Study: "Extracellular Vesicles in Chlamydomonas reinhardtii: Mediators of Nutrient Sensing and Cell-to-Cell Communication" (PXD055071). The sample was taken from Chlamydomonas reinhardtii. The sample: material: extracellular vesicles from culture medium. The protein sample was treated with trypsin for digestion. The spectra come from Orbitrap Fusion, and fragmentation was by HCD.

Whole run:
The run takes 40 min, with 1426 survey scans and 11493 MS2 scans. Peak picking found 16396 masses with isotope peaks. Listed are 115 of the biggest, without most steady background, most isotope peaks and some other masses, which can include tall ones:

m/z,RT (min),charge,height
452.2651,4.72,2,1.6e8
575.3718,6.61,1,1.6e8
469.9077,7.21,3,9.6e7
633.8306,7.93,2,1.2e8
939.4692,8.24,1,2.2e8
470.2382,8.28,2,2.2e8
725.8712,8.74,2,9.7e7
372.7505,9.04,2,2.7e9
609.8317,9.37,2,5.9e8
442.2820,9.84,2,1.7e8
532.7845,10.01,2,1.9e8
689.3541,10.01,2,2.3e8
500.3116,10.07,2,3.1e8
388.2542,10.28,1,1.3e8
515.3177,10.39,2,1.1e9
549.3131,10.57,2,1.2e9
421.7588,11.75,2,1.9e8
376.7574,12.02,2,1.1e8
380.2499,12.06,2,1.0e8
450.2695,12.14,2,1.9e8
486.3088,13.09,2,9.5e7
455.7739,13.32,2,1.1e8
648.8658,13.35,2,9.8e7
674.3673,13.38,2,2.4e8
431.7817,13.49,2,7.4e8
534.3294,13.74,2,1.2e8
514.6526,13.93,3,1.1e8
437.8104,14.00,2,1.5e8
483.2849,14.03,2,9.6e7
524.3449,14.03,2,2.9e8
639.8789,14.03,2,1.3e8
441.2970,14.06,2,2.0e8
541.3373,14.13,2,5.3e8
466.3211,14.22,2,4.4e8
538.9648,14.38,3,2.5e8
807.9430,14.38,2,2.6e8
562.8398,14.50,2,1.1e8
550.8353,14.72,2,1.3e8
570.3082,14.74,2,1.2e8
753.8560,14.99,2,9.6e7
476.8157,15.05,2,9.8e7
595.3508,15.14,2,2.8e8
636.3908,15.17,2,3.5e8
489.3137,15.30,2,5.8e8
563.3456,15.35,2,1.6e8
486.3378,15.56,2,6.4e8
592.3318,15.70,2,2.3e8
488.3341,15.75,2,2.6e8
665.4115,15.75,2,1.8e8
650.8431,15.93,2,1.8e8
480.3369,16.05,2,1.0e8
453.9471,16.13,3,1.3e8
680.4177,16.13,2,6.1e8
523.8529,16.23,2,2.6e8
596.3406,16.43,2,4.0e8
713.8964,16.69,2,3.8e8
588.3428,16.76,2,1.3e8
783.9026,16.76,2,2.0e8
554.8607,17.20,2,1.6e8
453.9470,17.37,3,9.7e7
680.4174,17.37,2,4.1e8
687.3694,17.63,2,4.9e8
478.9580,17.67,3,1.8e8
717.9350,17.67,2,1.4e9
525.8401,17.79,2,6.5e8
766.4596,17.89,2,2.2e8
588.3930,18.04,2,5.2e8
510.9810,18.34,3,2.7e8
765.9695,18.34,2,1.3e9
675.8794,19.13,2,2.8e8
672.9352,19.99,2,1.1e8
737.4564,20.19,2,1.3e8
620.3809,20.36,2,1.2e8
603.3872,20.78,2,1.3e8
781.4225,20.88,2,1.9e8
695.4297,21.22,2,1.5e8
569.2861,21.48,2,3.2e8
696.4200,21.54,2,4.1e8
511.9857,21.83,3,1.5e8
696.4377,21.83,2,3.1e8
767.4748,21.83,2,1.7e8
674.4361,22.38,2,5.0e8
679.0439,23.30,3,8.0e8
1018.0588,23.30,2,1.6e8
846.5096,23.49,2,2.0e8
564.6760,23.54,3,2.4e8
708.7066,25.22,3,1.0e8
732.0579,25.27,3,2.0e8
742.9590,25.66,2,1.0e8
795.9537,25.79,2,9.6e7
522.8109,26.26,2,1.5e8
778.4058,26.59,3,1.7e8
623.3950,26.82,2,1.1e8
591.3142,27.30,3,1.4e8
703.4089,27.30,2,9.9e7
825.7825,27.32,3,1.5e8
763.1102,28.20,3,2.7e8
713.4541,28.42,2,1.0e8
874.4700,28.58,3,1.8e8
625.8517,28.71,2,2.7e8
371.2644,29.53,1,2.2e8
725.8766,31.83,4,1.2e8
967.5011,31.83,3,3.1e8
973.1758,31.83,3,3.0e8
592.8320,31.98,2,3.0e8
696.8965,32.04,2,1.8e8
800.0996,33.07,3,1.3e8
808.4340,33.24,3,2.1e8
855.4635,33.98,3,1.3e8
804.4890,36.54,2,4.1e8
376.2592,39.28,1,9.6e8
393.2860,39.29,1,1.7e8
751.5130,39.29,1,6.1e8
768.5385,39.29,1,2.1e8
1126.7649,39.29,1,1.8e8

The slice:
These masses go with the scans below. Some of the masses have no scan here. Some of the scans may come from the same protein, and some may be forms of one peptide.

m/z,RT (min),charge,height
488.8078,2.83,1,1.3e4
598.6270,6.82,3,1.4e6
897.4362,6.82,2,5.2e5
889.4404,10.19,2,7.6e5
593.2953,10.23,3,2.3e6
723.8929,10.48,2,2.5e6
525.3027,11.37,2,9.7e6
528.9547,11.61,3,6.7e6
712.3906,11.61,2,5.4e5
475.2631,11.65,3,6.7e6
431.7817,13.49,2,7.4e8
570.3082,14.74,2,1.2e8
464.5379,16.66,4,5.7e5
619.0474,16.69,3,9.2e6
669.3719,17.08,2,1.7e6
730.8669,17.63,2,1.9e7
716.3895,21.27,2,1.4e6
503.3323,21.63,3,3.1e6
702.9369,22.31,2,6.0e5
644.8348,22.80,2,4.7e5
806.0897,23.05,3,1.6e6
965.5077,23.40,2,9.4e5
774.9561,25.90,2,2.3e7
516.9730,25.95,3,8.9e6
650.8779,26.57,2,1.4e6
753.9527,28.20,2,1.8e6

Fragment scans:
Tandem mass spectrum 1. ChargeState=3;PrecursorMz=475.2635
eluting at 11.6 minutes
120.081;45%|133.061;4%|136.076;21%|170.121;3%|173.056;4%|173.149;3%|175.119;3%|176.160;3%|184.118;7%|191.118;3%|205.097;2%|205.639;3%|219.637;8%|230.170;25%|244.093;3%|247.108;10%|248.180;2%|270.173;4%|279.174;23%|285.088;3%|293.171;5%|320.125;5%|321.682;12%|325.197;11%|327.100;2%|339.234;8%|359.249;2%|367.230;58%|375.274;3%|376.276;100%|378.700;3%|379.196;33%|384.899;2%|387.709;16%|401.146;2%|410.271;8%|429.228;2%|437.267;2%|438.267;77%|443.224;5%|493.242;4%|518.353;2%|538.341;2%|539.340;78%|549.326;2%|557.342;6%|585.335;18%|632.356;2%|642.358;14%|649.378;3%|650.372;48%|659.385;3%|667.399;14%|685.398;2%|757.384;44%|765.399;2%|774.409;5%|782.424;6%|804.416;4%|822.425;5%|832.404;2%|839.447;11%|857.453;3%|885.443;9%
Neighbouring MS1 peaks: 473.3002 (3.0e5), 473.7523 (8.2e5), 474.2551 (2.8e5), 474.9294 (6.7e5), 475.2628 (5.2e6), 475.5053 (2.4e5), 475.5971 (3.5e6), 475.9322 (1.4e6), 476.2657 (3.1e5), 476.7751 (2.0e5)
Interpretation: (+229.16)-HAFGDQYK(+229.16)
Certainty: 99%
Source protein: Isocitrate dehydrogenase [NADP] (CHLRE_04g214500v5, A0A2K3DTT8)
Peak assignments: 120.081 = immonium F; 136.076 = immonium Y; 173.056 = internal GD; 184.118 = b1++; 205.097 = internal FG; 219.637 = b2++; 230.170 = tag ion; 244.093 = internal DQ; 270.173 = y2++; 293.171 = b3++; 320.125 = internal FGD; 321.682 = b4++; 339.234 = a1; 359.249 = y1-NH3; 367.230 = b1; 376.276 = y1; 379.196 = b5++; 410.271 = a2; 438.267 = b2; 443.224 = b6++; 539.340 = y2; 557.342 = a3; 585.335 = b3; 642.358 = b4; 650.372 = y3-NH3; 667.399 = y3; 757.384 = b5; 765.399 = y4-NH3; 782.424 = y4; 822.425 = y5-NH3; 839.447 = y5; 857.453 = a6; 885.443 = b6

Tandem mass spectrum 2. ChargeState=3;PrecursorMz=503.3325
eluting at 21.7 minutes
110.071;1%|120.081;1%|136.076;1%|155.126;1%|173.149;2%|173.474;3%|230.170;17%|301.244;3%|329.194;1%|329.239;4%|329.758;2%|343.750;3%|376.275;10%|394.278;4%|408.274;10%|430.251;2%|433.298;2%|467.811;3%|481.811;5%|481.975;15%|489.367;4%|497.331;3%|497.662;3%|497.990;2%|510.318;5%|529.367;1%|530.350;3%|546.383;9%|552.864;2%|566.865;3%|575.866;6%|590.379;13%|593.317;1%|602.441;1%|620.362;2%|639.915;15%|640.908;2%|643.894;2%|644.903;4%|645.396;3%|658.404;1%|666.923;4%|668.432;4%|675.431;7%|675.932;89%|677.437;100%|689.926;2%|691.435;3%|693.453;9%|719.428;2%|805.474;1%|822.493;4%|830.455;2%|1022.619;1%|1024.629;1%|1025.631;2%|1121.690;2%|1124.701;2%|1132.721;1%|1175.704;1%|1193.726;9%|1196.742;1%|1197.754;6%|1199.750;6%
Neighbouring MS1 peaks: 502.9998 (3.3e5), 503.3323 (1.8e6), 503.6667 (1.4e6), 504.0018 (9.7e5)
Interpretation: (+229.16)-VK(+229.16)EFGLK(+229.16)
Certainty: 99%
Source protein: Isocitrate dehydrogenase [NADP] (CHLRE_04g214500v5, A0A2K3DTT8)
Peak assignments: 120.081 = immonium F; 230.170 = tag ion; 301.244 = a1; 329.239 = b1; 343.750 = b2++; 376.275 = y1; 408.274 = b3++; 481.811 = b4++; 489.367 = y2; 497.331 = prec-H2O+++; 497.662 = prec-NH3+++; 510.318 = b5++; 546.383 = y3; 566.865 = b6++; 590.379 = y6++; 693.453 = y4; 805.474 = y5-NH3; 822.493 = y5; 1132.721 = b6

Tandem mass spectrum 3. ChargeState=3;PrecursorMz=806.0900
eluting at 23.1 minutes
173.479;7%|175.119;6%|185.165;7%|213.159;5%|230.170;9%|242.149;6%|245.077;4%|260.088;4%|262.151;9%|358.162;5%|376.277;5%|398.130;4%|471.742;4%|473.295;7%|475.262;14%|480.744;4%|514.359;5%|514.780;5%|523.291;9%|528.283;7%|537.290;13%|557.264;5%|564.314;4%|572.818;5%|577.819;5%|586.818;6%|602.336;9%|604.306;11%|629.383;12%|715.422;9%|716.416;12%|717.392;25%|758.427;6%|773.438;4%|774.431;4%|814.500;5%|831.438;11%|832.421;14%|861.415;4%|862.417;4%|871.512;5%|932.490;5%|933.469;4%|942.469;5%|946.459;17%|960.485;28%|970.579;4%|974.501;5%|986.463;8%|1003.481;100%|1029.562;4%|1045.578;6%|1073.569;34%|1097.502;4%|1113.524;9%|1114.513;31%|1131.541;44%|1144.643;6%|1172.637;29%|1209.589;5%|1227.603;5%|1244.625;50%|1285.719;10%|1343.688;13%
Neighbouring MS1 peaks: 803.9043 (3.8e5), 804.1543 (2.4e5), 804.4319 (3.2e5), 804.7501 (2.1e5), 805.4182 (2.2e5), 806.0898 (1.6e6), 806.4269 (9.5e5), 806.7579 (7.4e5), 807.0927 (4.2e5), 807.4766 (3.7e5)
Interpretation: SDGVK(+229.16)DELVLQGNDLENVSR
Certainty: 99%
Source protein: Large ribosomal subunit protein uL6 alpha-beta domain-containing protein (CHLRE_12g494050v5, A8JDP4)
Peak assignments: 175.119 = y1; 185.165 = internal LV-CO; 213.159 = internal LV; 230.170 = tag ion; 242.149 = internal LQ; 245.077 = internal DE; 260.088 = b3; 262.151 = y2; 358.162 = internal DEL; 471.742 = b7-H2O++; 473.295 = internal K(+229.16)D; 475.262 = y4; 480.744 = b7++; 514.359 = internal GVK(+229.16); 528.283 = b8-H2O++; 537.290 = b8++; 557.264 = y10-H2O++; 577.819 = b9-H2O++; 586.818 = b9++; 602.336 = internal K(+229.16)DE; 604.306 = y5; 629.383 = internal DGVK(+229.16); 715.422 = internal K(+229.16)DEL; 716.416 = b5; 717.392 = y6; 831.438 = b6; 832.421 = y7; 932.490 = a7; 942.469 = b7-H2O; 946.459 = y8; 960.485 = b7; 986.463 = y9-NH3; 1003.481 = y9; 1029.562 = y16++; 1045.578 = a8; 1073.569 = b8; 1113.524 = y10-H2O; 1114.513 = y10-NH3; 1131.541 = y10; 1144.643 = a9; 1172.637 = b9; 1227.603 = y11-NH3; 1244.625 = y11; 1285.719 = b10; 1343.688 = y12

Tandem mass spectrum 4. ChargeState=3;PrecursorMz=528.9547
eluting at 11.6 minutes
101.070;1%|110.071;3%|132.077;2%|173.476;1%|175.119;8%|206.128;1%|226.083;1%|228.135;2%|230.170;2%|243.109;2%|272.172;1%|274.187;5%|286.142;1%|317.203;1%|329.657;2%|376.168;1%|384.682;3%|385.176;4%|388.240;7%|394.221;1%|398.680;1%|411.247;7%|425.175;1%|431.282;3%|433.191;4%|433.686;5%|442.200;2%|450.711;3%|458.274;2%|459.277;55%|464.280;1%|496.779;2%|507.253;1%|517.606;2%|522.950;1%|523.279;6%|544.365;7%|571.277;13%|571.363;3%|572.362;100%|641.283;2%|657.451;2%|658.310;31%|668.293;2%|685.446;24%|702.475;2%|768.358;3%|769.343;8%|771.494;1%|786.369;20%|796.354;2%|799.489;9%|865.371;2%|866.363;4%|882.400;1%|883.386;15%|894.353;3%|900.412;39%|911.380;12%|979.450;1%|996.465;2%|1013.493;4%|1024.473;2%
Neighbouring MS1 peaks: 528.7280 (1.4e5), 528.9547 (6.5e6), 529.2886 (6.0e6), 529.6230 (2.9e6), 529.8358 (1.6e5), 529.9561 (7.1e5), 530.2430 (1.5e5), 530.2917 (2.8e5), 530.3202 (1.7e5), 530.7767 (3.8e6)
Interpretation: (+229.16)-SAALINQSC(+57.02)HVR
Certainty: 99%
Source protein: Large ribosomal subunit protein uL6 alpha-beta domain-containing protein (CHLRE_12g494050v5, A8JDP4)
Peak assignments: 101.070 = immonium Q; 110.071 = immonium H; 175.119 = y1; 206.128 = y3++; 228.135 = internal IN; 230.170 = tag ion; 243.109 = internal NQ; 274.187 = y2; 286.142 = y4++; 317.203 = b1; 329.657 = y5++; 384.682 = y6-H2O++; 385.176 = y6-NH3++; 388.240 = b2; 394.221 = y3-NH3; 411.247 = y3; 431.282 = a3; 442.200 = y7-NH3++; 450.711 = y7++; 459.277 = b3; 507.253 = y8++; 522.950 = prec-H2O+++; 523.279 = prec-NH3+++; 544.365 = a4; 571.277 = y4; 572.362 = b4; 641.283 = y5-NH3; 657.451 = a5; 658.310 = y5; 685.446 = b5; 768.358 = y6-H2O; 769.343 = y6-NH3; 771.494 = a6; 786.369 = y6; 799.489 = b6; 882.400 = y7-H2O; 883.386 = y7-NH3; 900.412 = y7; 996.465 = y8-NH3; 1013.493 = y8

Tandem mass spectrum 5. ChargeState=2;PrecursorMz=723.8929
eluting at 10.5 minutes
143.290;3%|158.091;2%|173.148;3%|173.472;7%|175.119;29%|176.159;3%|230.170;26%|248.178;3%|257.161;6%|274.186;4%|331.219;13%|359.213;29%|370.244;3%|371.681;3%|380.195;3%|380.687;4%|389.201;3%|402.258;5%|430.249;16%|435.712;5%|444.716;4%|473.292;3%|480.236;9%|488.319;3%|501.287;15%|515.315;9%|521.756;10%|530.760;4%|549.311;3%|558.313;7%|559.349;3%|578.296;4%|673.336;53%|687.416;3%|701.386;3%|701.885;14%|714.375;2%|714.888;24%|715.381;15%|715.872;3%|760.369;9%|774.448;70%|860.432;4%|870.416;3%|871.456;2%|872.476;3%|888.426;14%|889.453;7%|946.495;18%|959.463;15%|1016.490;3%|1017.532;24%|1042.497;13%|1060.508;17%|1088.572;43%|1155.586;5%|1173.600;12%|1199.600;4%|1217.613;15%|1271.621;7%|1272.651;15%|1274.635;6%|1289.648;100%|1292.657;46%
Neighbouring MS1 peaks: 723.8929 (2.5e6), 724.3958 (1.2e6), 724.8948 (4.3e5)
Interpretation: (+229.16)-EAAGDSQATLVR
Certainty: 99%
Source protein: Diacylglycerol kinase (CHLRE_07g325550v5, A0A2K3DJB5)
Peak assignments: 158.091 = y1-NH3; 175.119 = y1; 230.170 = tag ion; 257.161 = y2-NH3; 274.186 = y2; 331.219 = a1; 359.213 = b1; 370.244 = y3-NH3; 402.258 = a2; 430.249 = b2; 473.292 = a3; 488.319 = y4; 501.287 = b3; 558.313 = b4; 673.336 = b5; 687.416 = y6; 714.888 = prec-H2O++; 715.381 = prec-NH3++; 760.369 = b6; 774.448 = y7; 860.432 = a7; 870.416 = b7-H2O; 871.456 = y8-H2O; 888.426 = b7; 946.495 = y9; 959.463 = b8; 1017.532 = y10; 1042.497 = b9-H2O; 1060.508 = b9; 1088.572 = y11; 1155.586 = b10-H2O; 1173.600 = b10

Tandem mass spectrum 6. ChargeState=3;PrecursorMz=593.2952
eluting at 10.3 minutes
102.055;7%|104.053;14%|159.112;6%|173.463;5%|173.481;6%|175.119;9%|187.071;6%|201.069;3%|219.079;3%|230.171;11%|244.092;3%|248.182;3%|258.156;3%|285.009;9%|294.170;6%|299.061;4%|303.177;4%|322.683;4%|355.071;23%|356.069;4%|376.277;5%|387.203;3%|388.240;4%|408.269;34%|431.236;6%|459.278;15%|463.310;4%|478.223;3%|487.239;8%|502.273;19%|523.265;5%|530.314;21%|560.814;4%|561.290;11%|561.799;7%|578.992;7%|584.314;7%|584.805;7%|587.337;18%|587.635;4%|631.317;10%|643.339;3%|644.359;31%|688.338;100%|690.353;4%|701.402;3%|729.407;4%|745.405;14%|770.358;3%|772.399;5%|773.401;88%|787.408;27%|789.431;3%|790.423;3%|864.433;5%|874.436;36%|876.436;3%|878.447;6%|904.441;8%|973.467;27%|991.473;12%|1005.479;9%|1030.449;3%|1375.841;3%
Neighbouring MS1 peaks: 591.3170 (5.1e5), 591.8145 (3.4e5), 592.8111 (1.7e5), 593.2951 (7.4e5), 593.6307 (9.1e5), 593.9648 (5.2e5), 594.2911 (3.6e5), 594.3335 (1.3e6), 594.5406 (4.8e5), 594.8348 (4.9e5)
Interpretation: (+229.16)-SAAAGGEMSVGEAQQR
Certainty: 99%
Source protein: Uncharacterized protein (CHLRE_03g172950v5, A0A2K3DX78)
Peak assignments: 102.055 = immonium E; 104.053 = immonium M; 175.119 = y1; 187.071 = internal GE; 201.069 = internal MS-H2O; 219.079 = internal MS; 230.171 = tag ion; 244.092 = internal GGE; 303.177 = y2; 388.240 = b2; 431.236 = y3; 459.278 = b3; 502.273 = y4; 530.314 = b4; 587.337 = b5; 631.317 = y5; 644.359 = b6; 688.338 = y6; 745.405 = a7; 773.401 = b7; 787.408 = y7; 874.436 = y8; 904.441 = b8; 973.467 = b9-H2O; 991.473 = b9; 1005.479 = y9

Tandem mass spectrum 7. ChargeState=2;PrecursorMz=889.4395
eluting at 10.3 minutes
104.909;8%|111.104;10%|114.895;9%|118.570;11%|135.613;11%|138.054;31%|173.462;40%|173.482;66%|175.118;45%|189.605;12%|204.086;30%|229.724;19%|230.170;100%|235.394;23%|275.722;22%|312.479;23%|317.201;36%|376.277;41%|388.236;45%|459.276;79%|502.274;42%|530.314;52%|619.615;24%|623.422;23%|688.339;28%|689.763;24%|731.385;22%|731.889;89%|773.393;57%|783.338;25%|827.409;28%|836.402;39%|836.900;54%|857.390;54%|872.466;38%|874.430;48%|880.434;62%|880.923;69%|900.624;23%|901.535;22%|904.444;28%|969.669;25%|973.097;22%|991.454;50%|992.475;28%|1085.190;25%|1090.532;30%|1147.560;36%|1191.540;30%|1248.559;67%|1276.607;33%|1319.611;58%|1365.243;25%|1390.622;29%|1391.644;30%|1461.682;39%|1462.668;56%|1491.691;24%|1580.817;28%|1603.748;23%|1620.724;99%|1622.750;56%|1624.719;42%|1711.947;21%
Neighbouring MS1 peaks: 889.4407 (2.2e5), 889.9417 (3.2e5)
Same neutral mass as scan 6, in a different charge state and at about the same time. Shared peaks include scan 6's b4, b7, b8, b9, y1, y4, y6 and y8.
Interpretation: (+229.16)-SAAAGGEMSVGEAQQR
Certainty: 99%
Source protein: Uncharacterized protein (CHLRE_03g172950v5, A0A2K3DX78)
Peak assignments: 175.118 = y1; 230.170 = tag ion; 317.201 = b1; 388.236 = b2; 459.276 = b3; 502.274 = y4; 530.314 = b4; 688.339 = y6; 773.393 = b7; 874.430 = y8; 880.434 = prec-H2O++; 880.923 = prec-NH3++; 904.444 = b8; 991.454 = b9; 1090.532 = b10; 1147.560 = b11; 1191.540 = y11; 1248.559 = y12; 1276.607 = b12; 1319.611 = y13; 1390.622 = y14; 1461.682 = y15; 1603.748 = b15

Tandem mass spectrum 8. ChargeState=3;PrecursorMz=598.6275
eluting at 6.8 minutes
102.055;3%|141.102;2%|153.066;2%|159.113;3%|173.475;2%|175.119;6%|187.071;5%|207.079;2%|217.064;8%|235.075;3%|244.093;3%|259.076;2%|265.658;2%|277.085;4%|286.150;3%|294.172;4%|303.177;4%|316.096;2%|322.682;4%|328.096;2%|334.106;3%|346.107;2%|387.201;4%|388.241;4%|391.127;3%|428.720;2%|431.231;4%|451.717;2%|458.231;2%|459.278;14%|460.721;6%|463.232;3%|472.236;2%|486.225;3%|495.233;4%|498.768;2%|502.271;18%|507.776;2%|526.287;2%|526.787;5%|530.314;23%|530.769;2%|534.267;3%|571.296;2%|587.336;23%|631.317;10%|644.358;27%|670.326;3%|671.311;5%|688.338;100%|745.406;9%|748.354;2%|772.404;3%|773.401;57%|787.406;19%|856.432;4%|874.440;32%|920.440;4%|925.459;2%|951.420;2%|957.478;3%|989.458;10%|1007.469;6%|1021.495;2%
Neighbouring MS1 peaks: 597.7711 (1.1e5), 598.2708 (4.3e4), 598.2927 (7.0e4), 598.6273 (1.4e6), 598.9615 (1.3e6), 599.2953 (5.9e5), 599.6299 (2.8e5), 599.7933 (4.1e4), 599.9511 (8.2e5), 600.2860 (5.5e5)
Relative to scan 7, the neutral mass is about 16.00 Da heavier. Recurring here: that scan's b2, b3, b4, b7, y1, y4, y6 and y8. Moved by the same mass: that scan's b8 to 920.440, b9 to 1007.469.
Interpretation: (+229.16)-SAAAGGEM(+15.99)SVGEAQQR
Certainty: 99%
Source protein: Uncharacterized protein (CHLRE_03g172950v5, A0A2K3DX78)
Peak assignments: 102.055 = immonium E; 175.119 = y1; 187.071 = internal GE; 207.079 = internal M(+15.99)S-CO; 217.064 = internal M(+15.99)S-H2O; 235.075 = internal M(+15.99)S; 244.093 = internal GGE; 259.076 = internal EM(+15.99)-H2O; 277.085 = internal EM(+15.99); 286.150 = y2-NH3; 303.177 = y2; 316.096 = internal GEM(+15.99)-H2O; 334.106 = internal GEM(+15.99); 388.241 = b2; 391.127 = internal GGEM(+15.99); 428.720 = y8-H2O++; 459.278 = b3; 502.271 = y4; 530.314 = b4; 587.336 = b5; 631.317 = y5; 644.358 = b6; 670.326 = y6-H2O; 671.311 = y6-NH3; 688.338 = y6; 745.406 = a7; 773.401 = b7; 787.406 = y7; 856.432 = y8-H2O; 874.440 = y8; 920.440 = b8; 957.478 = y9-CH4SO; 989.458 = b9-H2O; 1007.469 = b9

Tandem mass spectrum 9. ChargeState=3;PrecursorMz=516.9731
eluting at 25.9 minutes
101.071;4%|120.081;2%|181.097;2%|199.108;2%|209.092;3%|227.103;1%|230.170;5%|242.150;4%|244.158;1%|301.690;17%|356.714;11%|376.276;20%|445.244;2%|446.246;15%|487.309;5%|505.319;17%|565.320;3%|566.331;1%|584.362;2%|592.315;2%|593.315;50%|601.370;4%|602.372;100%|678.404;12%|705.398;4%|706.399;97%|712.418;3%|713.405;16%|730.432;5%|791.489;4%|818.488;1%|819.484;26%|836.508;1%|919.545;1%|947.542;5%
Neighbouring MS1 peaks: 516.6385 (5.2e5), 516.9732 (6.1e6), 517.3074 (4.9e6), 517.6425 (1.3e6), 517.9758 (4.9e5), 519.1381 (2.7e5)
Interpretation: (+229.16)-TDFLIQPEK(+229.16)
Certainty: 99%
Source protein: Uncharacterized protein (CHLRE_03g172950v5, A0A2K3DX78)
Peak assignments: 101.071 = immonium Q; 120.081 = immonium F; 199.108 = internal PE-CO; 209.092 = internal PE-H2O; 227.103 = internal PE; 230.170 = tag ion; 242.150 = internal IQ; 244.158 = y2-H2O++; 301.690 = y3++; 356.714 = y4-H2O++; 376.276 = y1; 446.246 = b2; 487.309 = y2-H2O; 505.319 = y2; 565.320 = a3; 584.362 = y3-H2O; 593.315 = b3; 602.372 = y3; 678.404 = a4; 706.399 = b4; 712.418 = y4-H2O; 713.405 = y4-NH3; 730.432 = y4; 791.489 = a5; 819.484 = b5; 919.545 = a6; 947.542 = b6

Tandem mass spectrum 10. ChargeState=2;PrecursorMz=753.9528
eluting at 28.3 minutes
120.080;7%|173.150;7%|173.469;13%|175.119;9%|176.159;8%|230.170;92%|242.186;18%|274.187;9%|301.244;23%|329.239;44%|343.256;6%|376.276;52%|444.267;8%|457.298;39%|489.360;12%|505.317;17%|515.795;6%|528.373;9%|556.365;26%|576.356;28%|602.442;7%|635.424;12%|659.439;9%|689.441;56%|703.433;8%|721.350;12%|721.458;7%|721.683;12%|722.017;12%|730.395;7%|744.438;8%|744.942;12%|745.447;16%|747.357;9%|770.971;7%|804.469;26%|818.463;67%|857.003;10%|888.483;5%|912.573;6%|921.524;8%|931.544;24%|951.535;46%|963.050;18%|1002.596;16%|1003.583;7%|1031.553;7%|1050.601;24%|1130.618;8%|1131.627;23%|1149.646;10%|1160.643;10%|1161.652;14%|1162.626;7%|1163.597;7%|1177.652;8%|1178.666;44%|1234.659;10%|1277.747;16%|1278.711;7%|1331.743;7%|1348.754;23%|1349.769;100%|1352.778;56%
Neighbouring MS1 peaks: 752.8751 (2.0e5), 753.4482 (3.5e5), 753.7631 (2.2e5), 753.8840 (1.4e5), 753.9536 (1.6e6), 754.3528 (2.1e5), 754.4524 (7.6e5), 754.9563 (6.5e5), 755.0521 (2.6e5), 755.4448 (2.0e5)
Interpretation: (+229.16)-VQVFDIAEK(+229.16)
Certainty: 99%
Source protein: Diacylglycerol kinase (CHLRE_07g325550v5, A0A2K3DJB5)
Peak assignments: 120.080 = immonium F; 230.170 = tag ion; 301.244 = a1; 329.239 = b1; 376.276 = y1; 457.298 = b2; 505.317 = y2; 528.373 = a3; 556.365 = b3; 576.356 = y3; 689.441 = y4; 703.433 = b4; 744.942 = prec-H2O++; 745.447 = prec-NH3++; 804.469 = y5; 818.463 = b5; 931.544 = b6; 951.535 = y6; 1050.601 = y7; 1131.627 = b8; 1160.643 = y8-H2O; 1178.666 = y8

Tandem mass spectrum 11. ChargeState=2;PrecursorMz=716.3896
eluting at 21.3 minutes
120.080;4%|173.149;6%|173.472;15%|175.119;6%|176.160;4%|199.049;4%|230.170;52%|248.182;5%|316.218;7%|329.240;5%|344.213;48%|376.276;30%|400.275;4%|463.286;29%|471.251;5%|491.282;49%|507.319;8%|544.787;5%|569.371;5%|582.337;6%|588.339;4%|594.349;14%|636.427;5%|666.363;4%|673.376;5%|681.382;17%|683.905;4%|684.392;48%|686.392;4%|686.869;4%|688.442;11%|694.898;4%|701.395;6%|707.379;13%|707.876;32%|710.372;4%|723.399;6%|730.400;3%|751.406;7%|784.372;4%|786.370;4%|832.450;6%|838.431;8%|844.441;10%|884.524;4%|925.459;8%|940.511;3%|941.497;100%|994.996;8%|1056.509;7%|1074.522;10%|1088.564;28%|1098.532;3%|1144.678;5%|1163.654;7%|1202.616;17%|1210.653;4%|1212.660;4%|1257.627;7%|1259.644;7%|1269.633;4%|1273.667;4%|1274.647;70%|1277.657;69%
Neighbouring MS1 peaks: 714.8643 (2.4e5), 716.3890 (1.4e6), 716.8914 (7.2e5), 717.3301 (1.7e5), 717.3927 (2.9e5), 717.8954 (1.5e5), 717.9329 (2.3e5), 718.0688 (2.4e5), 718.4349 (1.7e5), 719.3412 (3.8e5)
Interpretation: (+229.16)-NFPYSSMK(+229.16)
Certainty: 99%
Source protein: aspartate-semialdehyde dehydrogenase (CHLRE_09g389689v5, A8J173)
Peak assignments: 120.080 = immonium F; 230.170 = tag ion; 316.218 = a1; 344.213 = b1; 376.276 = y1; 463.286 = a2; 471.251 = y6++; 491.282 = b2; 507.319 = y2; 544.787 = y7++; 588.339 = b3; 594.349 = y3; 681.382 = y4; 707.379 = prec-H2O++; 707.876 = prec-NH3++; 723.399 = a4; 751.406 = b4; 838.431 = b5; 844.441 = y5; 925.459 = b6; 941.497 = y6; 1056.509 = b7; 1088.564 = y7

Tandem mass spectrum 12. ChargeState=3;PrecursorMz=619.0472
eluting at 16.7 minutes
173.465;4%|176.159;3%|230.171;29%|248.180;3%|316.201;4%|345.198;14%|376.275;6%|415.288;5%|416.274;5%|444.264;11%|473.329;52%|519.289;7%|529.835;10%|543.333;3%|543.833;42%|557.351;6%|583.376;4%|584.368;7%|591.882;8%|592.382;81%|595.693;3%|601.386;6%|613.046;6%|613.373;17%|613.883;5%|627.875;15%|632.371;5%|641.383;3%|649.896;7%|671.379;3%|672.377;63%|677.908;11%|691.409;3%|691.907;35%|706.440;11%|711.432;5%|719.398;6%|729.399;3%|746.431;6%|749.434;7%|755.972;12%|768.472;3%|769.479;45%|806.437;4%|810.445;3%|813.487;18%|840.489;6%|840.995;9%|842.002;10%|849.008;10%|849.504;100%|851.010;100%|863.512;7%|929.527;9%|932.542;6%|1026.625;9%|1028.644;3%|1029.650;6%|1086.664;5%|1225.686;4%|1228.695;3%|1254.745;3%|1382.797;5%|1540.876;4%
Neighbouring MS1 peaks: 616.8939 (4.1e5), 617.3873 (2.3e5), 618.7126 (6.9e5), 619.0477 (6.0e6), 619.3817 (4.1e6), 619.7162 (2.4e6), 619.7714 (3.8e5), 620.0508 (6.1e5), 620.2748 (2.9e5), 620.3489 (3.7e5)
Interpretation: (+229.16)-DVLDGK(+229.16)PAQPK(+229.16)
Certainty: 99%
Source protein: aspartate-semialdehyde dehydrogenase (CHLRE_09g389689v5, A8J173)
Peak assignments: 230.171 = tag ion; 345.198 = b1; 376.275 = y1; 415.288 = internal GK(+229.16); 416.274 = a2; 444.264 = b2; 473.329 = y2; 543.833 = b6++; 557.351 = b3; 583.376 = y3-H2O; 592.382 = y7++; 601.386 = y3; 613.046 = prec-H2O+++; 613.373 = prec-NH3+++; 627.875 = b8++; 641.383 = y8-NH3++; 649.896 = y8++; 672.377 = b4; 691.907 = b9++; 706.440 = y9++; 729.399 = b5; 755.972 = y10++; 769.479 = y5; 1086.664 = b6; 1254.745 = b8; 1382.797 = b9

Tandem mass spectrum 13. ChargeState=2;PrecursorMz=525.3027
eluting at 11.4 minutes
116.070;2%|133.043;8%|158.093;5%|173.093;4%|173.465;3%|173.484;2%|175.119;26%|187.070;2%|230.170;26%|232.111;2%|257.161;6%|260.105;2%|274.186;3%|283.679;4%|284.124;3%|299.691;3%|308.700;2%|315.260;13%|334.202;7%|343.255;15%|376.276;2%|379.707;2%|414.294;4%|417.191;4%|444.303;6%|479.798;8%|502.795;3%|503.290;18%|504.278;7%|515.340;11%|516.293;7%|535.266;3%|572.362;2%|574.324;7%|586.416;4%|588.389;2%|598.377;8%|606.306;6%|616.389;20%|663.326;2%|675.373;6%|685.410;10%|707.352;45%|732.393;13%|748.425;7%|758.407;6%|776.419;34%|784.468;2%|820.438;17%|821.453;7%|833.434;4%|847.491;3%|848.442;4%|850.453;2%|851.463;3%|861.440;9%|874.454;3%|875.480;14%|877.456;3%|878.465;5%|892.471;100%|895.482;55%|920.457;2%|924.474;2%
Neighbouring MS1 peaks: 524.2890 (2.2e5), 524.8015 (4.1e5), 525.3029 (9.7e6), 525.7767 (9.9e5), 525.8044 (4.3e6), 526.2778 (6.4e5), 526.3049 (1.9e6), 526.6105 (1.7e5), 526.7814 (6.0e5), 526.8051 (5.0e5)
Interpretation: (+229.16)-ITATC(+57.02)VR
Certainty: 99%
Source protein: aspartate-semialdehyde dehydrogenase (CHLRE_09g389689v5, A8J173)
Peak assignments: 133.043 = immonium C(cam); 158.093 = y1-NH3; 175.119 = y1; 230.170 = tag ion; 257.161 = y2-NH3; 274.186 = y2; 315.260 = a1; 343.255 = b1; 417.191 = y3-NH3; 444.303 = b2; 515.340 = b3; 516.293 = prec-H2O++; 535.266 = y4; 588.389 = a4; 598.377 = b4-H2O; 606.306 = y5; 616.389 = b4; 707.352 = y6; 748.425 = a5; 758.407 = b5-H2O; 776.419 = b5; 847.491 = a6; 875.480 = b6

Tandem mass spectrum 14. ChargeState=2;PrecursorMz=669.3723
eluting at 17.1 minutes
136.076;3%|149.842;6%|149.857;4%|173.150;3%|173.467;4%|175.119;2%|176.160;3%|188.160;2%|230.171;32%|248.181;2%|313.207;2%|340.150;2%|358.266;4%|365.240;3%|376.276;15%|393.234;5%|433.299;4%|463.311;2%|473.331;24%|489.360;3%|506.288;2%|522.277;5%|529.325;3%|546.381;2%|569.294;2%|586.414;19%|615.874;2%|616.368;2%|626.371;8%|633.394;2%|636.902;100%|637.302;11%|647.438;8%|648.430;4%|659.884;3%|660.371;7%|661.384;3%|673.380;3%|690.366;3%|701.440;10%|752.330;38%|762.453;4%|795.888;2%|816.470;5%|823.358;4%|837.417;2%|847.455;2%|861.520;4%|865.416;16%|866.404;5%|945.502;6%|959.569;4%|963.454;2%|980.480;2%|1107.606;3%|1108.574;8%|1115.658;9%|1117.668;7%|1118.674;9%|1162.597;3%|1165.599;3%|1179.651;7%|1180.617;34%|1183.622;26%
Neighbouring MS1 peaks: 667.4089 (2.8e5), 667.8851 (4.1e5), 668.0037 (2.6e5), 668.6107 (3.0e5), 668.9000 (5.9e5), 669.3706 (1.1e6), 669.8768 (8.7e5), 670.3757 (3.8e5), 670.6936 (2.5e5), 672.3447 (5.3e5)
Interpretation: (+229.16)-YEDDLPK(+229.16)
Certainty: 99%
Source protein: Uncharacterized protein (CHLRE_11g467535v5, A8JF47)
Peak assignments: 136.076 = immonium Y; 230.171 = tag ion; 358.266 = y1-H2O; 365.240 = a1; 376.276 = y1; 393.234 = b1; 473.331 = y2; 522.277 = b2; 586.414 = y3; 637.302 = b3; 660.371 = prec-H2O++; 701.440 = y4; 752.330 = b4; 816.470 = y5; 837.417 = a5; 865.416 = b5; 945.502 = y6

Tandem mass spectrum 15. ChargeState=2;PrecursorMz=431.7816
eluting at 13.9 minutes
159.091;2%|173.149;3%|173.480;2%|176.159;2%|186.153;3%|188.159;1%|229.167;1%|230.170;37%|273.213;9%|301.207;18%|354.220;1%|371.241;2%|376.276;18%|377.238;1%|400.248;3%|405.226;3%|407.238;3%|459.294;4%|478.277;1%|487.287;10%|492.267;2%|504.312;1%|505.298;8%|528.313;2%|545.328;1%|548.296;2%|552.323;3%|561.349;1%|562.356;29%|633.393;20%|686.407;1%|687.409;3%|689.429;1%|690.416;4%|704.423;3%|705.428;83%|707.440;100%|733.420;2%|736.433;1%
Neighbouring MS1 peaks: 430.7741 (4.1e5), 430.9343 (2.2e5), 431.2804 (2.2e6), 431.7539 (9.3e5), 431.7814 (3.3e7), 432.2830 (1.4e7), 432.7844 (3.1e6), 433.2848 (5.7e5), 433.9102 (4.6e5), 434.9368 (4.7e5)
Interpretation: no peptide assigned

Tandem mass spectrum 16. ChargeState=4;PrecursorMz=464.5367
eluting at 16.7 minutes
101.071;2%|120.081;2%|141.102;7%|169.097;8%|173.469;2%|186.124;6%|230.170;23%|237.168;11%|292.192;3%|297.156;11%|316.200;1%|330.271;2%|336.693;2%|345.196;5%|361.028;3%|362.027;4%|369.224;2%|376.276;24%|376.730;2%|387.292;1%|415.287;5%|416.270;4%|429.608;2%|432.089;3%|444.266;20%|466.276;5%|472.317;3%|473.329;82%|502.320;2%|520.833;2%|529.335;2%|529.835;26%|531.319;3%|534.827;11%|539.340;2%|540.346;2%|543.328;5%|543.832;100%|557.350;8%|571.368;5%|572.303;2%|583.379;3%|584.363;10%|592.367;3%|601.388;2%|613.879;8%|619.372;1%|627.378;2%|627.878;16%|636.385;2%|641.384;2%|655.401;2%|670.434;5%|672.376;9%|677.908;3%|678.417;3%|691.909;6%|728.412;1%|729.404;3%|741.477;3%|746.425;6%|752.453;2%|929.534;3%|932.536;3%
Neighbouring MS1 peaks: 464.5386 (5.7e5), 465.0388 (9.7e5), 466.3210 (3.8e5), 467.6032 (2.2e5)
The same neutral mass as scan 12, in a different charge state and at about the same time. The peaks in common include that scan's b4, b5, b6++, b8++, b9++, y1, y2 and y3.
Interpretation: (+229.16)-DVLDGK(+229.16)PAQPK(+229.16)
Certainty: 99%
Source protein: aspartate-semialdehyde dehydrogenase (CHLRE_09g389689v5, A8J173)
Peak assignments: 101.071 = immonium Q; 141.102 = internal PA-CO; 169.097 = internal PA; 230.170 = tag ion; 237.168 = y2++; 297.156 = internal PAQ; 345.196 = b1; 376.276 = y1; 376.730 = y5-NH3++; 387.292 = internal GK(+229.16)-CO; 415.287 = internal GK(+229.16); 416.270 = a2; 444.266 = b2; 473.329 = y2; 534.827 = b6-H2O++; 539.340 = b3-H2O; 543.832 = b6++; 557.350 = b3; 583.379 = y3-H2O; 584.363 = y3-NH3; 601.388 = y3; 627.878 = b8++; 641.384 = y8-NH3++; 655.401 = y4-NH3; 672.376 = b4; 691.909 = b9++; 729.404 = b5; 752.453 = y5-NH3

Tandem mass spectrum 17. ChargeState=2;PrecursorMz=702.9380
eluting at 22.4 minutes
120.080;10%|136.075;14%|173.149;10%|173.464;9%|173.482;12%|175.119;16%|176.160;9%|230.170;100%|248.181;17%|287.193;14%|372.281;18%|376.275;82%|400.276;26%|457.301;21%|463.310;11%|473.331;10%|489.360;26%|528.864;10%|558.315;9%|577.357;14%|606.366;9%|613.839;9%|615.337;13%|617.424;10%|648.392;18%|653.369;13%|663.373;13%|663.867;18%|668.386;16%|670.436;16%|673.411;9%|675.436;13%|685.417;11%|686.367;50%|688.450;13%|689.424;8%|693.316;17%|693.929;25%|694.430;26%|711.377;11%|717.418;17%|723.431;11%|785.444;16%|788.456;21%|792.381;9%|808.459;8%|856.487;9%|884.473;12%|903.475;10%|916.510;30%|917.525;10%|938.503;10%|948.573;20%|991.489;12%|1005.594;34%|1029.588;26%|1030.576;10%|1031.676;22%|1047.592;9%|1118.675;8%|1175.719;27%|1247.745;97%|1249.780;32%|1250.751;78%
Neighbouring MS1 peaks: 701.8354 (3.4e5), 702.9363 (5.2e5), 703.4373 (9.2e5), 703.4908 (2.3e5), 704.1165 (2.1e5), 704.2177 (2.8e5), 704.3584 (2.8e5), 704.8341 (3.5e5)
Interpretation: (+229.16)-GLGPYAQIK(+229.16)
Certainty: 99%
Source protein: Uncharacterized protein (CHLRE_03g172950v5, A0A2K3DX78)
Peak assignments: 136.075 = immonium Y; 230.170 = tag ion; 287.193 = b1; 372.281 = a2; 376.275 = y1; 400.276 = b2; 457.301 = b3; 489.360 = y2; 617.424 = y3; 688.450 = y4; 689.424 = a5; 693.929 = prec-H2O++; 694.430 = prec-NH3++; 717.418 = b5; 788.456 = b6; 916.510 = b7; 948.573 = y6; 1005.594 = y7; 1029.588 = b8; 1118.675 = y8

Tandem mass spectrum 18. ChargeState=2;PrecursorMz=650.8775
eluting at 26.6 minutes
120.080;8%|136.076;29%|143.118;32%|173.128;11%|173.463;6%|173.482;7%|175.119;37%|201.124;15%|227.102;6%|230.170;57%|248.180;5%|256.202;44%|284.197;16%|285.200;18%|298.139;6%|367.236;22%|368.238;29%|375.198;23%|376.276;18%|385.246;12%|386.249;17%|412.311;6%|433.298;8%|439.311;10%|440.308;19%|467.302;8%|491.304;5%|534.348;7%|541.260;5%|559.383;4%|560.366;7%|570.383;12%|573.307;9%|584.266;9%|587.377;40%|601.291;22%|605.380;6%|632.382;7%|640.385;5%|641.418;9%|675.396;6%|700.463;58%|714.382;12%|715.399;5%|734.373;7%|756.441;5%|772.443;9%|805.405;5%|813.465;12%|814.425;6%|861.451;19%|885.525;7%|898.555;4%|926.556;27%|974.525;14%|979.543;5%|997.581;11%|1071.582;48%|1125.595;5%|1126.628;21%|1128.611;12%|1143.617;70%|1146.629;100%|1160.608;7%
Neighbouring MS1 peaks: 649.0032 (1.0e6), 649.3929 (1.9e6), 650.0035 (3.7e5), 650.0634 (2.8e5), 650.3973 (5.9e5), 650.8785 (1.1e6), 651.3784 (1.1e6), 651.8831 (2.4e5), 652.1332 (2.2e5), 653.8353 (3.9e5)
Interpretation: (+229.16)-PLFLPEAER
Certainty: 99%
Source protein: ATP-dependent Clp protease proteolytic subunit (CHLRE_14g619100v5, A0A2K3CXW8)
Peak assignments: 120.080 = immonium F; 175.119 = y1; 230.170 = tag ion; 298.139 = internal PEA; 375.198 = y3; 412.311 = a2; 440.308 = b2; 559.383 = a3; 584.266 = y5-NH3; 587.377 = b3; 601.291 = y5; 700.463 = b4; 714.382 = y6; 861.451 = y7; 898.555 = a6; 926.556 = b6; 974.525 = y8; 997.581 = b7; 1126.628 = b8

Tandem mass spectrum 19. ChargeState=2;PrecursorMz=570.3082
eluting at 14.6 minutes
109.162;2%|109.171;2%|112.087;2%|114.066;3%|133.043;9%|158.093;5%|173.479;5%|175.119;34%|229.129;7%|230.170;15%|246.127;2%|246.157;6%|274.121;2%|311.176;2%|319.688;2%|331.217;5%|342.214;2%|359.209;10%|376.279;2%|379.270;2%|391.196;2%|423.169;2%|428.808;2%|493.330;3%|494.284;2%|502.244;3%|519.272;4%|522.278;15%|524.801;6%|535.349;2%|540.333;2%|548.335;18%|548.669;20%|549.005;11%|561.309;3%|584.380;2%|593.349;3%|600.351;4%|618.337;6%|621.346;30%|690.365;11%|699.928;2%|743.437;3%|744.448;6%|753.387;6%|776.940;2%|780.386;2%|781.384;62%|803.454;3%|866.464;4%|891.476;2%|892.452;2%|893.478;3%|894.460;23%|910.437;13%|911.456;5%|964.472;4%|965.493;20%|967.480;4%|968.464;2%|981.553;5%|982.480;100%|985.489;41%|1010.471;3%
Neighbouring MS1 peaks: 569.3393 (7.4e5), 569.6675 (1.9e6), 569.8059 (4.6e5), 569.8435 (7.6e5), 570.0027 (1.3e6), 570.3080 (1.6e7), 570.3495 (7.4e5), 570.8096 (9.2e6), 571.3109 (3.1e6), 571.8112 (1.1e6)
Interpretation: (+229.16)-EYVC(+57.02)IAR
Certainty: 95%
Source protein: Uncharacterized protein (CHLRE_03g172950v5, A0A2K3DX78)
Peak assignments: 112.087 = immonium R-NH3; 133.043 = immonium C(cam); 158.093 = y1-NH3; 175.119 = y1; 229.129 = y2-NH3; 230.170 = tag ion; 246.127 = internal C(+57.02)I-CO; 246.157 = y2; 274.121 = internal C(+57.02)I; 331.217 = a1; 342.214 = y3-NH3; 359.209 = b1; 423.169 = internal YVC(+57.02); 494.284 = a2; 502.244 = y4-NH3; 519.272 = y4; 522.278 = b2; 561.309 = prec-H2O++; 593.349 = a3; 618.337 = y5; 621.346 = b3; 753.387 = a4; 781.384 = b4; 866.464 = a5; 894.460 = b5; 965.493 = b6

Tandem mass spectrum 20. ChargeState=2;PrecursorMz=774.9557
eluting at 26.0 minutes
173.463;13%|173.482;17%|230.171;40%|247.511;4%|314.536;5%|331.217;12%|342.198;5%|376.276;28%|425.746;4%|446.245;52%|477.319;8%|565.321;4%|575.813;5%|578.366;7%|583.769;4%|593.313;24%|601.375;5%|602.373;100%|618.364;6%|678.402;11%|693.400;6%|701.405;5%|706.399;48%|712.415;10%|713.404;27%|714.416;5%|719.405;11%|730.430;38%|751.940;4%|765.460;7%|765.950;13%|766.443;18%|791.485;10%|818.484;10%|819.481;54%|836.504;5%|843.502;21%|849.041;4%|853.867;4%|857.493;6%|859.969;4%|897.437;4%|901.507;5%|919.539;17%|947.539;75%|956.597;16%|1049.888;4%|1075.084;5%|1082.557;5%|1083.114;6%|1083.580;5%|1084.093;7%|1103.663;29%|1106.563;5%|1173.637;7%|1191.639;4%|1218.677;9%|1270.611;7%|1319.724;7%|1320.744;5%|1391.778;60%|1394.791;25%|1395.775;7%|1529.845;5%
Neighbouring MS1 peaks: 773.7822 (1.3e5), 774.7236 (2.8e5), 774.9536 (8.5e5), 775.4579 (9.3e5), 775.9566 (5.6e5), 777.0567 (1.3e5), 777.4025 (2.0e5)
The same neutral mass as scan 9, at another charge and at about the same time. The peaks in common include that scan's b2, b3, b4, b5, b6, y1, y3 and y4.
Interpretation: (+229.16)-TDFLIQPEK(+229.16)
Certainty: 99%
Source protein: Uncharacterized protein (CHLRE_03g172950v5, A0A2K3DX78)
Peak assignments: 230.171 = tag ion; 331.217 = b1; 376.276 = y1; 446.245 = b2; 565.321 = a3; 593.313 = b3; 602.373 = y3; 678.402 = a4; 706.399 = b4; 712.415 = y4-H2O; 713.404 = y4-NH3; 730.430 = y4; 765.950 = prec-H2O++; 766.443 = prec-NH3++; 791.485 = a5; 819.481 = b5; 919.539 = a6; 947.539 = b6; 956.597 = y6; 1103.663 = y7; 1173.637 = b8

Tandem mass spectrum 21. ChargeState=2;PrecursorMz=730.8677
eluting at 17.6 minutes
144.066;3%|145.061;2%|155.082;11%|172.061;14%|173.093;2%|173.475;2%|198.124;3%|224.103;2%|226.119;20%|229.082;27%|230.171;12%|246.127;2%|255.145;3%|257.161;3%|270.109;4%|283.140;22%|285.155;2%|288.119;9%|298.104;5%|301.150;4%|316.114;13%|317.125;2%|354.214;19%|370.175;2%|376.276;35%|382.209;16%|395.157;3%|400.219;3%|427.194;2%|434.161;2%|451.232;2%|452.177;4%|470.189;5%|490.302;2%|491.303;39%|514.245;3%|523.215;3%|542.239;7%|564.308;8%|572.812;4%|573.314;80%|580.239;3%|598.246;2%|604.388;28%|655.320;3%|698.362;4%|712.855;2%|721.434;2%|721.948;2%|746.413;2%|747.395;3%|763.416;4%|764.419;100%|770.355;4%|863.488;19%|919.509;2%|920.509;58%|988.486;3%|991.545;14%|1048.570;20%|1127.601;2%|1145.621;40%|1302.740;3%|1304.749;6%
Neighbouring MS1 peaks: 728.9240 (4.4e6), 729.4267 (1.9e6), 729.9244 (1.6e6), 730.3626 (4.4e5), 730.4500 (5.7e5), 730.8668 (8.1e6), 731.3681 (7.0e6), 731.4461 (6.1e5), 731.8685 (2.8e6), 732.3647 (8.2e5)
Interpretation: unidentified

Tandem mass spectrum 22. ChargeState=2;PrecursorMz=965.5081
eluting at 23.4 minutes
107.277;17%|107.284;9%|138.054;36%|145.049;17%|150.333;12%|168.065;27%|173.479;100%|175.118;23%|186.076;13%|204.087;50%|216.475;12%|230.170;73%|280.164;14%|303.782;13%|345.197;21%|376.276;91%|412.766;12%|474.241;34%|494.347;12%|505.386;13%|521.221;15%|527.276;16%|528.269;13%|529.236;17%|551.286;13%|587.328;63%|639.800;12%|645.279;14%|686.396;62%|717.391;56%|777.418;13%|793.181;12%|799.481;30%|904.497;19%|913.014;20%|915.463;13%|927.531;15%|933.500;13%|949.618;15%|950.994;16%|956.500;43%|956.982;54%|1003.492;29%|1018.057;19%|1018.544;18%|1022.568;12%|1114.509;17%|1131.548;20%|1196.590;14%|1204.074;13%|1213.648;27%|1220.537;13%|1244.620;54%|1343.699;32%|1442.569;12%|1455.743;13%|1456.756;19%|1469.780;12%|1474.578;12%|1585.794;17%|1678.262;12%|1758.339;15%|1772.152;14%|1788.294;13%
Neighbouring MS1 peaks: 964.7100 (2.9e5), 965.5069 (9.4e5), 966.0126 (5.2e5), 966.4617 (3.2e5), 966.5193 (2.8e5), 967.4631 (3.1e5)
Relative to scan 3, the neutral mass is about 486.25 Da lighter. Shared peaks include scan 3's y1, y6, y9, y10, y11 and y12. Shifted by that mass: scan 3's b6 to 345.197 (b1 here), b7 to 474.241 (b2 here), b8 to 587.328 (b3 here), b9 to 686.396 (b4 here), b10 to 799.481 (b5 here).
Interpretation: (+229.16)-DELVLQGNDLENVSR
Certainty: 99%
Source protein: Large ribosomal subunit protein uL6 alpha-beta domain-containing protein (CHLRE_12g494050v5, A8JDP4)
Peak assignments: 175.118 = y1; 230.170 = tag ion; 345.197 = b1; 474.241 = b2; 587.328 = b3; 686.396 = b4; 717.391 = y6; 799.481 = b5; 927.531 = b6; 956.500 = prec-H2O++; 956.982 = prec-NH3++; 1003.492 = y9; 1114.509 = y10-NH3; 1131.548 = y10; 1196.590 = b9-NH3; 1213.648 = b9; 1244.620 = y11; 1343.699 = y12; 1455.743 = b11; 1456.756 = y13; 1585.794 = y14

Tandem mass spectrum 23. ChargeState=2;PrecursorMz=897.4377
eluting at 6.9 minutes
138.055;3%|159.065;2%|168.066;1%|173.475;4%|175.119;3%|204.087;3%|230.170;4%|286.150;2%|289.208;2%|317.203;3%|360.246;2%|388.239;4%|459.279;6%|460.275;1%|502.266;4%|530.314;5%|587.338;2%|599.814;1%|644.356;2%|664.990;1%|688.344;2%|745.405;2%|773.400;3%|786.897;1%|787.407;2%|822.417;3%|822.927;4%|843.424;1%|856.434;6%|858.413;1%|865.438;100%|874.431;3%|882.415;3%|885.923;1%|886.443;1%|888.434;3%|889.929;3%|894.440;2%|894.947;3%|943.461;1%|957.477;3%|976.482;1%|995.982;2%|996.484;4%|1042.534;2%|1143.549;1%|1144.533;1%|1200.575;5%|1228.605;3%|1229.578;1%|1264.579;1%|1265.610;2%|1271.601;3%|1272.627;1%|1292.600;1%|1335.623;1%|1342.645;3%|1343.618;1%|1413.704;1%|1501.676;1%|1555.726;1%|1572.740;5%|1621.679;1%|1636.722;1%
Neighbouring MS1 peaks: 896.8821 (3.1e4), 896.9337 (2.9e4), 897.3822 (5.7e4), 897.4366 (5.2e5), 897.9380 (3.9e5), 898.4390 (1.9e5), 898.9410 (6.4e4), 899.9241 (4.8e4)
Same neutral mass as scan 8, at another charge and at about the same time. Recurring here: scan 8's b4, b5, b6, b7, y1, y6, y7 and y8.
Interpretation: (+229.16)-SAAAGGEM(+15.99)SVGEAQQR
Certainty: 99%
Source protein: Uncharacterized protein (CHLRE_03g172950v5, A0A2K3DX78)
Peak assignments: 175.119 = y1; 230.170 = tag ion; 286.150 = y2-NH3; 289.208 = a1; 317.203 = b1; 360.246 = a2; 388.239 = b2; 459.279 = b3; 530.314 = b4; 587.338 = b5; 644.356 = b6; 688.344 = y6; 745.405 = a7; 773.400 = b7; 787.407 = y7; 856.434 = y8-H2O; 865.438 = prec-CH4SO++; 874.431 = y8; 888.434 = prec-H2O++; 957.477 = y9-CH4SO; 1042.534 = b10-CH4SO; 1228.605 = b12-CH4SO; 1271.601 = y13-CH4SO; 1292.600 = b12; 1342.645 = y14-CH4SO

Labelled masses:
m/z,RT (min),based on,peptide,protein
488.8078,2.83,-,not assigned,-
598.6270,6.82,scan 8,(+229.16)-SAAAGGEM(+15.99)SVGEAQQR,Uncharacterized protein (A0A2K3DX78)
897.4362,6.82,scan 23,(+229.16)-SAAAGGEM(+15.99)SVGEAQQR,Uncharacterized protein (A0A2K3DX78)
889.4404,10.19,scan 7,(+229.16)-SAAAGGEMSVGEAQQR,Uncharacterized protein (A0A2K3DX78)
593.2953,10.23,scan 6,(+229.16)-SAAAGGEMSVGEAQQR,Uncharacterized protein (A0A2K3DX78)
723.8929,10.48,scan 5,(+229.16)-EAAGDSQATLVR,Diacylglycerol kinase (A0A2K3DJB5)
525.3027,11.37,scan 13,(+229.16)-ITATC(+57.02)VR,aspartate-semialdehyde dehydrogenase (A8J173)
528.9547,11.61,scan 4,(+229.16)-SAALINQSC(+57.02)HVR,Large ribosomal subunit protein uL6 alpha-beta domain-containing protein (A8JDP4)
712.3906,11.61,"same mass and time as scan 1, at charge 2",(+229.16)-HAFGDQYK(+229.16),Isocitrate dehydrogenase [NADP] (A0A2K3DTT8)
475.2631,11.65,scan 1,(+229.16)-HAFGDQYK(+229.16),Isocitrate dehydrogenase [NADP] (A0A2K3DTT8)
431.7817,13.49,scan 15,not assigned,-
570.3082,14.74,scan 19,(+229.16)-EYVC(+57.02)IAR,Uncharacterized protein (A0A2K3DX78)
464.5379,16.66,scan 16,(+229.16)-DVLDGK(+229.16)PAQPK(+229.16),aspartate-semialdehyde dehydrogenase (A8J173)
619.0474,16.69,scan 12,(+229.16)-DVLDGK(+229.16)PAQPK(+229.16),aspartate-semialdehyde dehydrogenase (A8J173)
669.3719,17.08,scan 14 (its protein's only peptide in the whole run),(+229.16)-YEDDLPK(+229.16),Uncharacterized protein (A8JF47) (rests on one peptide)
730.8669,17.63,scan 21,not assigned,-
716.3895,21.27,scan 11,(+229.16)-NFPYSSMK(+229.16),aspartate-semialdehyde dehydrogenase (A8J173)
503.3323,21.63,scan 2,(+229.16)-VK(+229.16)EFGLK(+229.16),Isocitrate dehydrogenase [NADP] (A0A2K3DTT8)
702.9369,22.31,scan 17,(+229.16)-GLGPYAQIK(+229.16),Uncharacterized protein (A0A2K3DX78)
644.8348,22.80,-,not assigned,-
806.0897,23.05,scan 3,SDGVK(+229.16)DELVLQGNDLENVSR,Large ribosomal subunit protein uL6 alpha-beta domain-containing protein (A8JDP4)
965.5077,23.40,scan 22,(+229.16)-DELVLQGNDLENVSR,Large ribosomal subunit protein uL6 alpha-beta domain-containing protein (A8JDP4)
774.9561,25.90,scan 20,(+229.16)-TDFLIQPEK(+229.16),Uncharacterized protein (A0A2K3DX78)
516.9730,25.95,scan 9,(+229.16)-TDFLIQPEK(+229.16),Uncharacterized protein (A0A2K3DX78)
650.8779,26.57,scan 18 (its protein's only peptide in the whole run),(+229.16)-PLFLPEAER,ATP-dependent Clp protease proteolytic subunit (A0A2K3CXW8) (rests on one peptide)
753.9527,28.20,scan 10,(+229.16)-VQVFDIAEK(+229.16),Diacylglycerol kinase (A0A2K3DJB5)

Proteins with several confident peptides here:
- Scans 1 and 2: 2 peptides of Isocitrate dehydrogenase [NADP] (CHLRE_04g214500v5, A0A2K3DTT8). These scans cover residues 114-120 and 164-171 of its 443 residues.
- Scans 3, 4 and 22: 3 peptides of Large ribosomal subunit protein uL6 alpha-beta domain-containing protein (CHLRE_12g494050v5, A8JDP4). These scans cover residues 138-169 of its 191 residues.
- Scans 5 and 10: 2 peptides of Diacylglycerol kinase (CHLRE_07g325550v5, A0A2K3DJB5). These scans cover residues 88-96 and 115-126 of its 803 residues.
- Scans 6, 7, 8, 9, 17, 19, 20 and 23: 4 peptides of Uncharacterized protein (CHLRE_03g172950v5, A0A2K3DX78). These scans cover residues 18-42, 152-158 and 384-392 of its 525 residues.
- Scans 11, 12, 13 and 16: 3 peptides of aspartate-semialdehyde dehydrogenase (CHLRE_09g389689v5, A8J173). These scans cover residues 57-64, 210-220 and 265-271 of its 370 residues.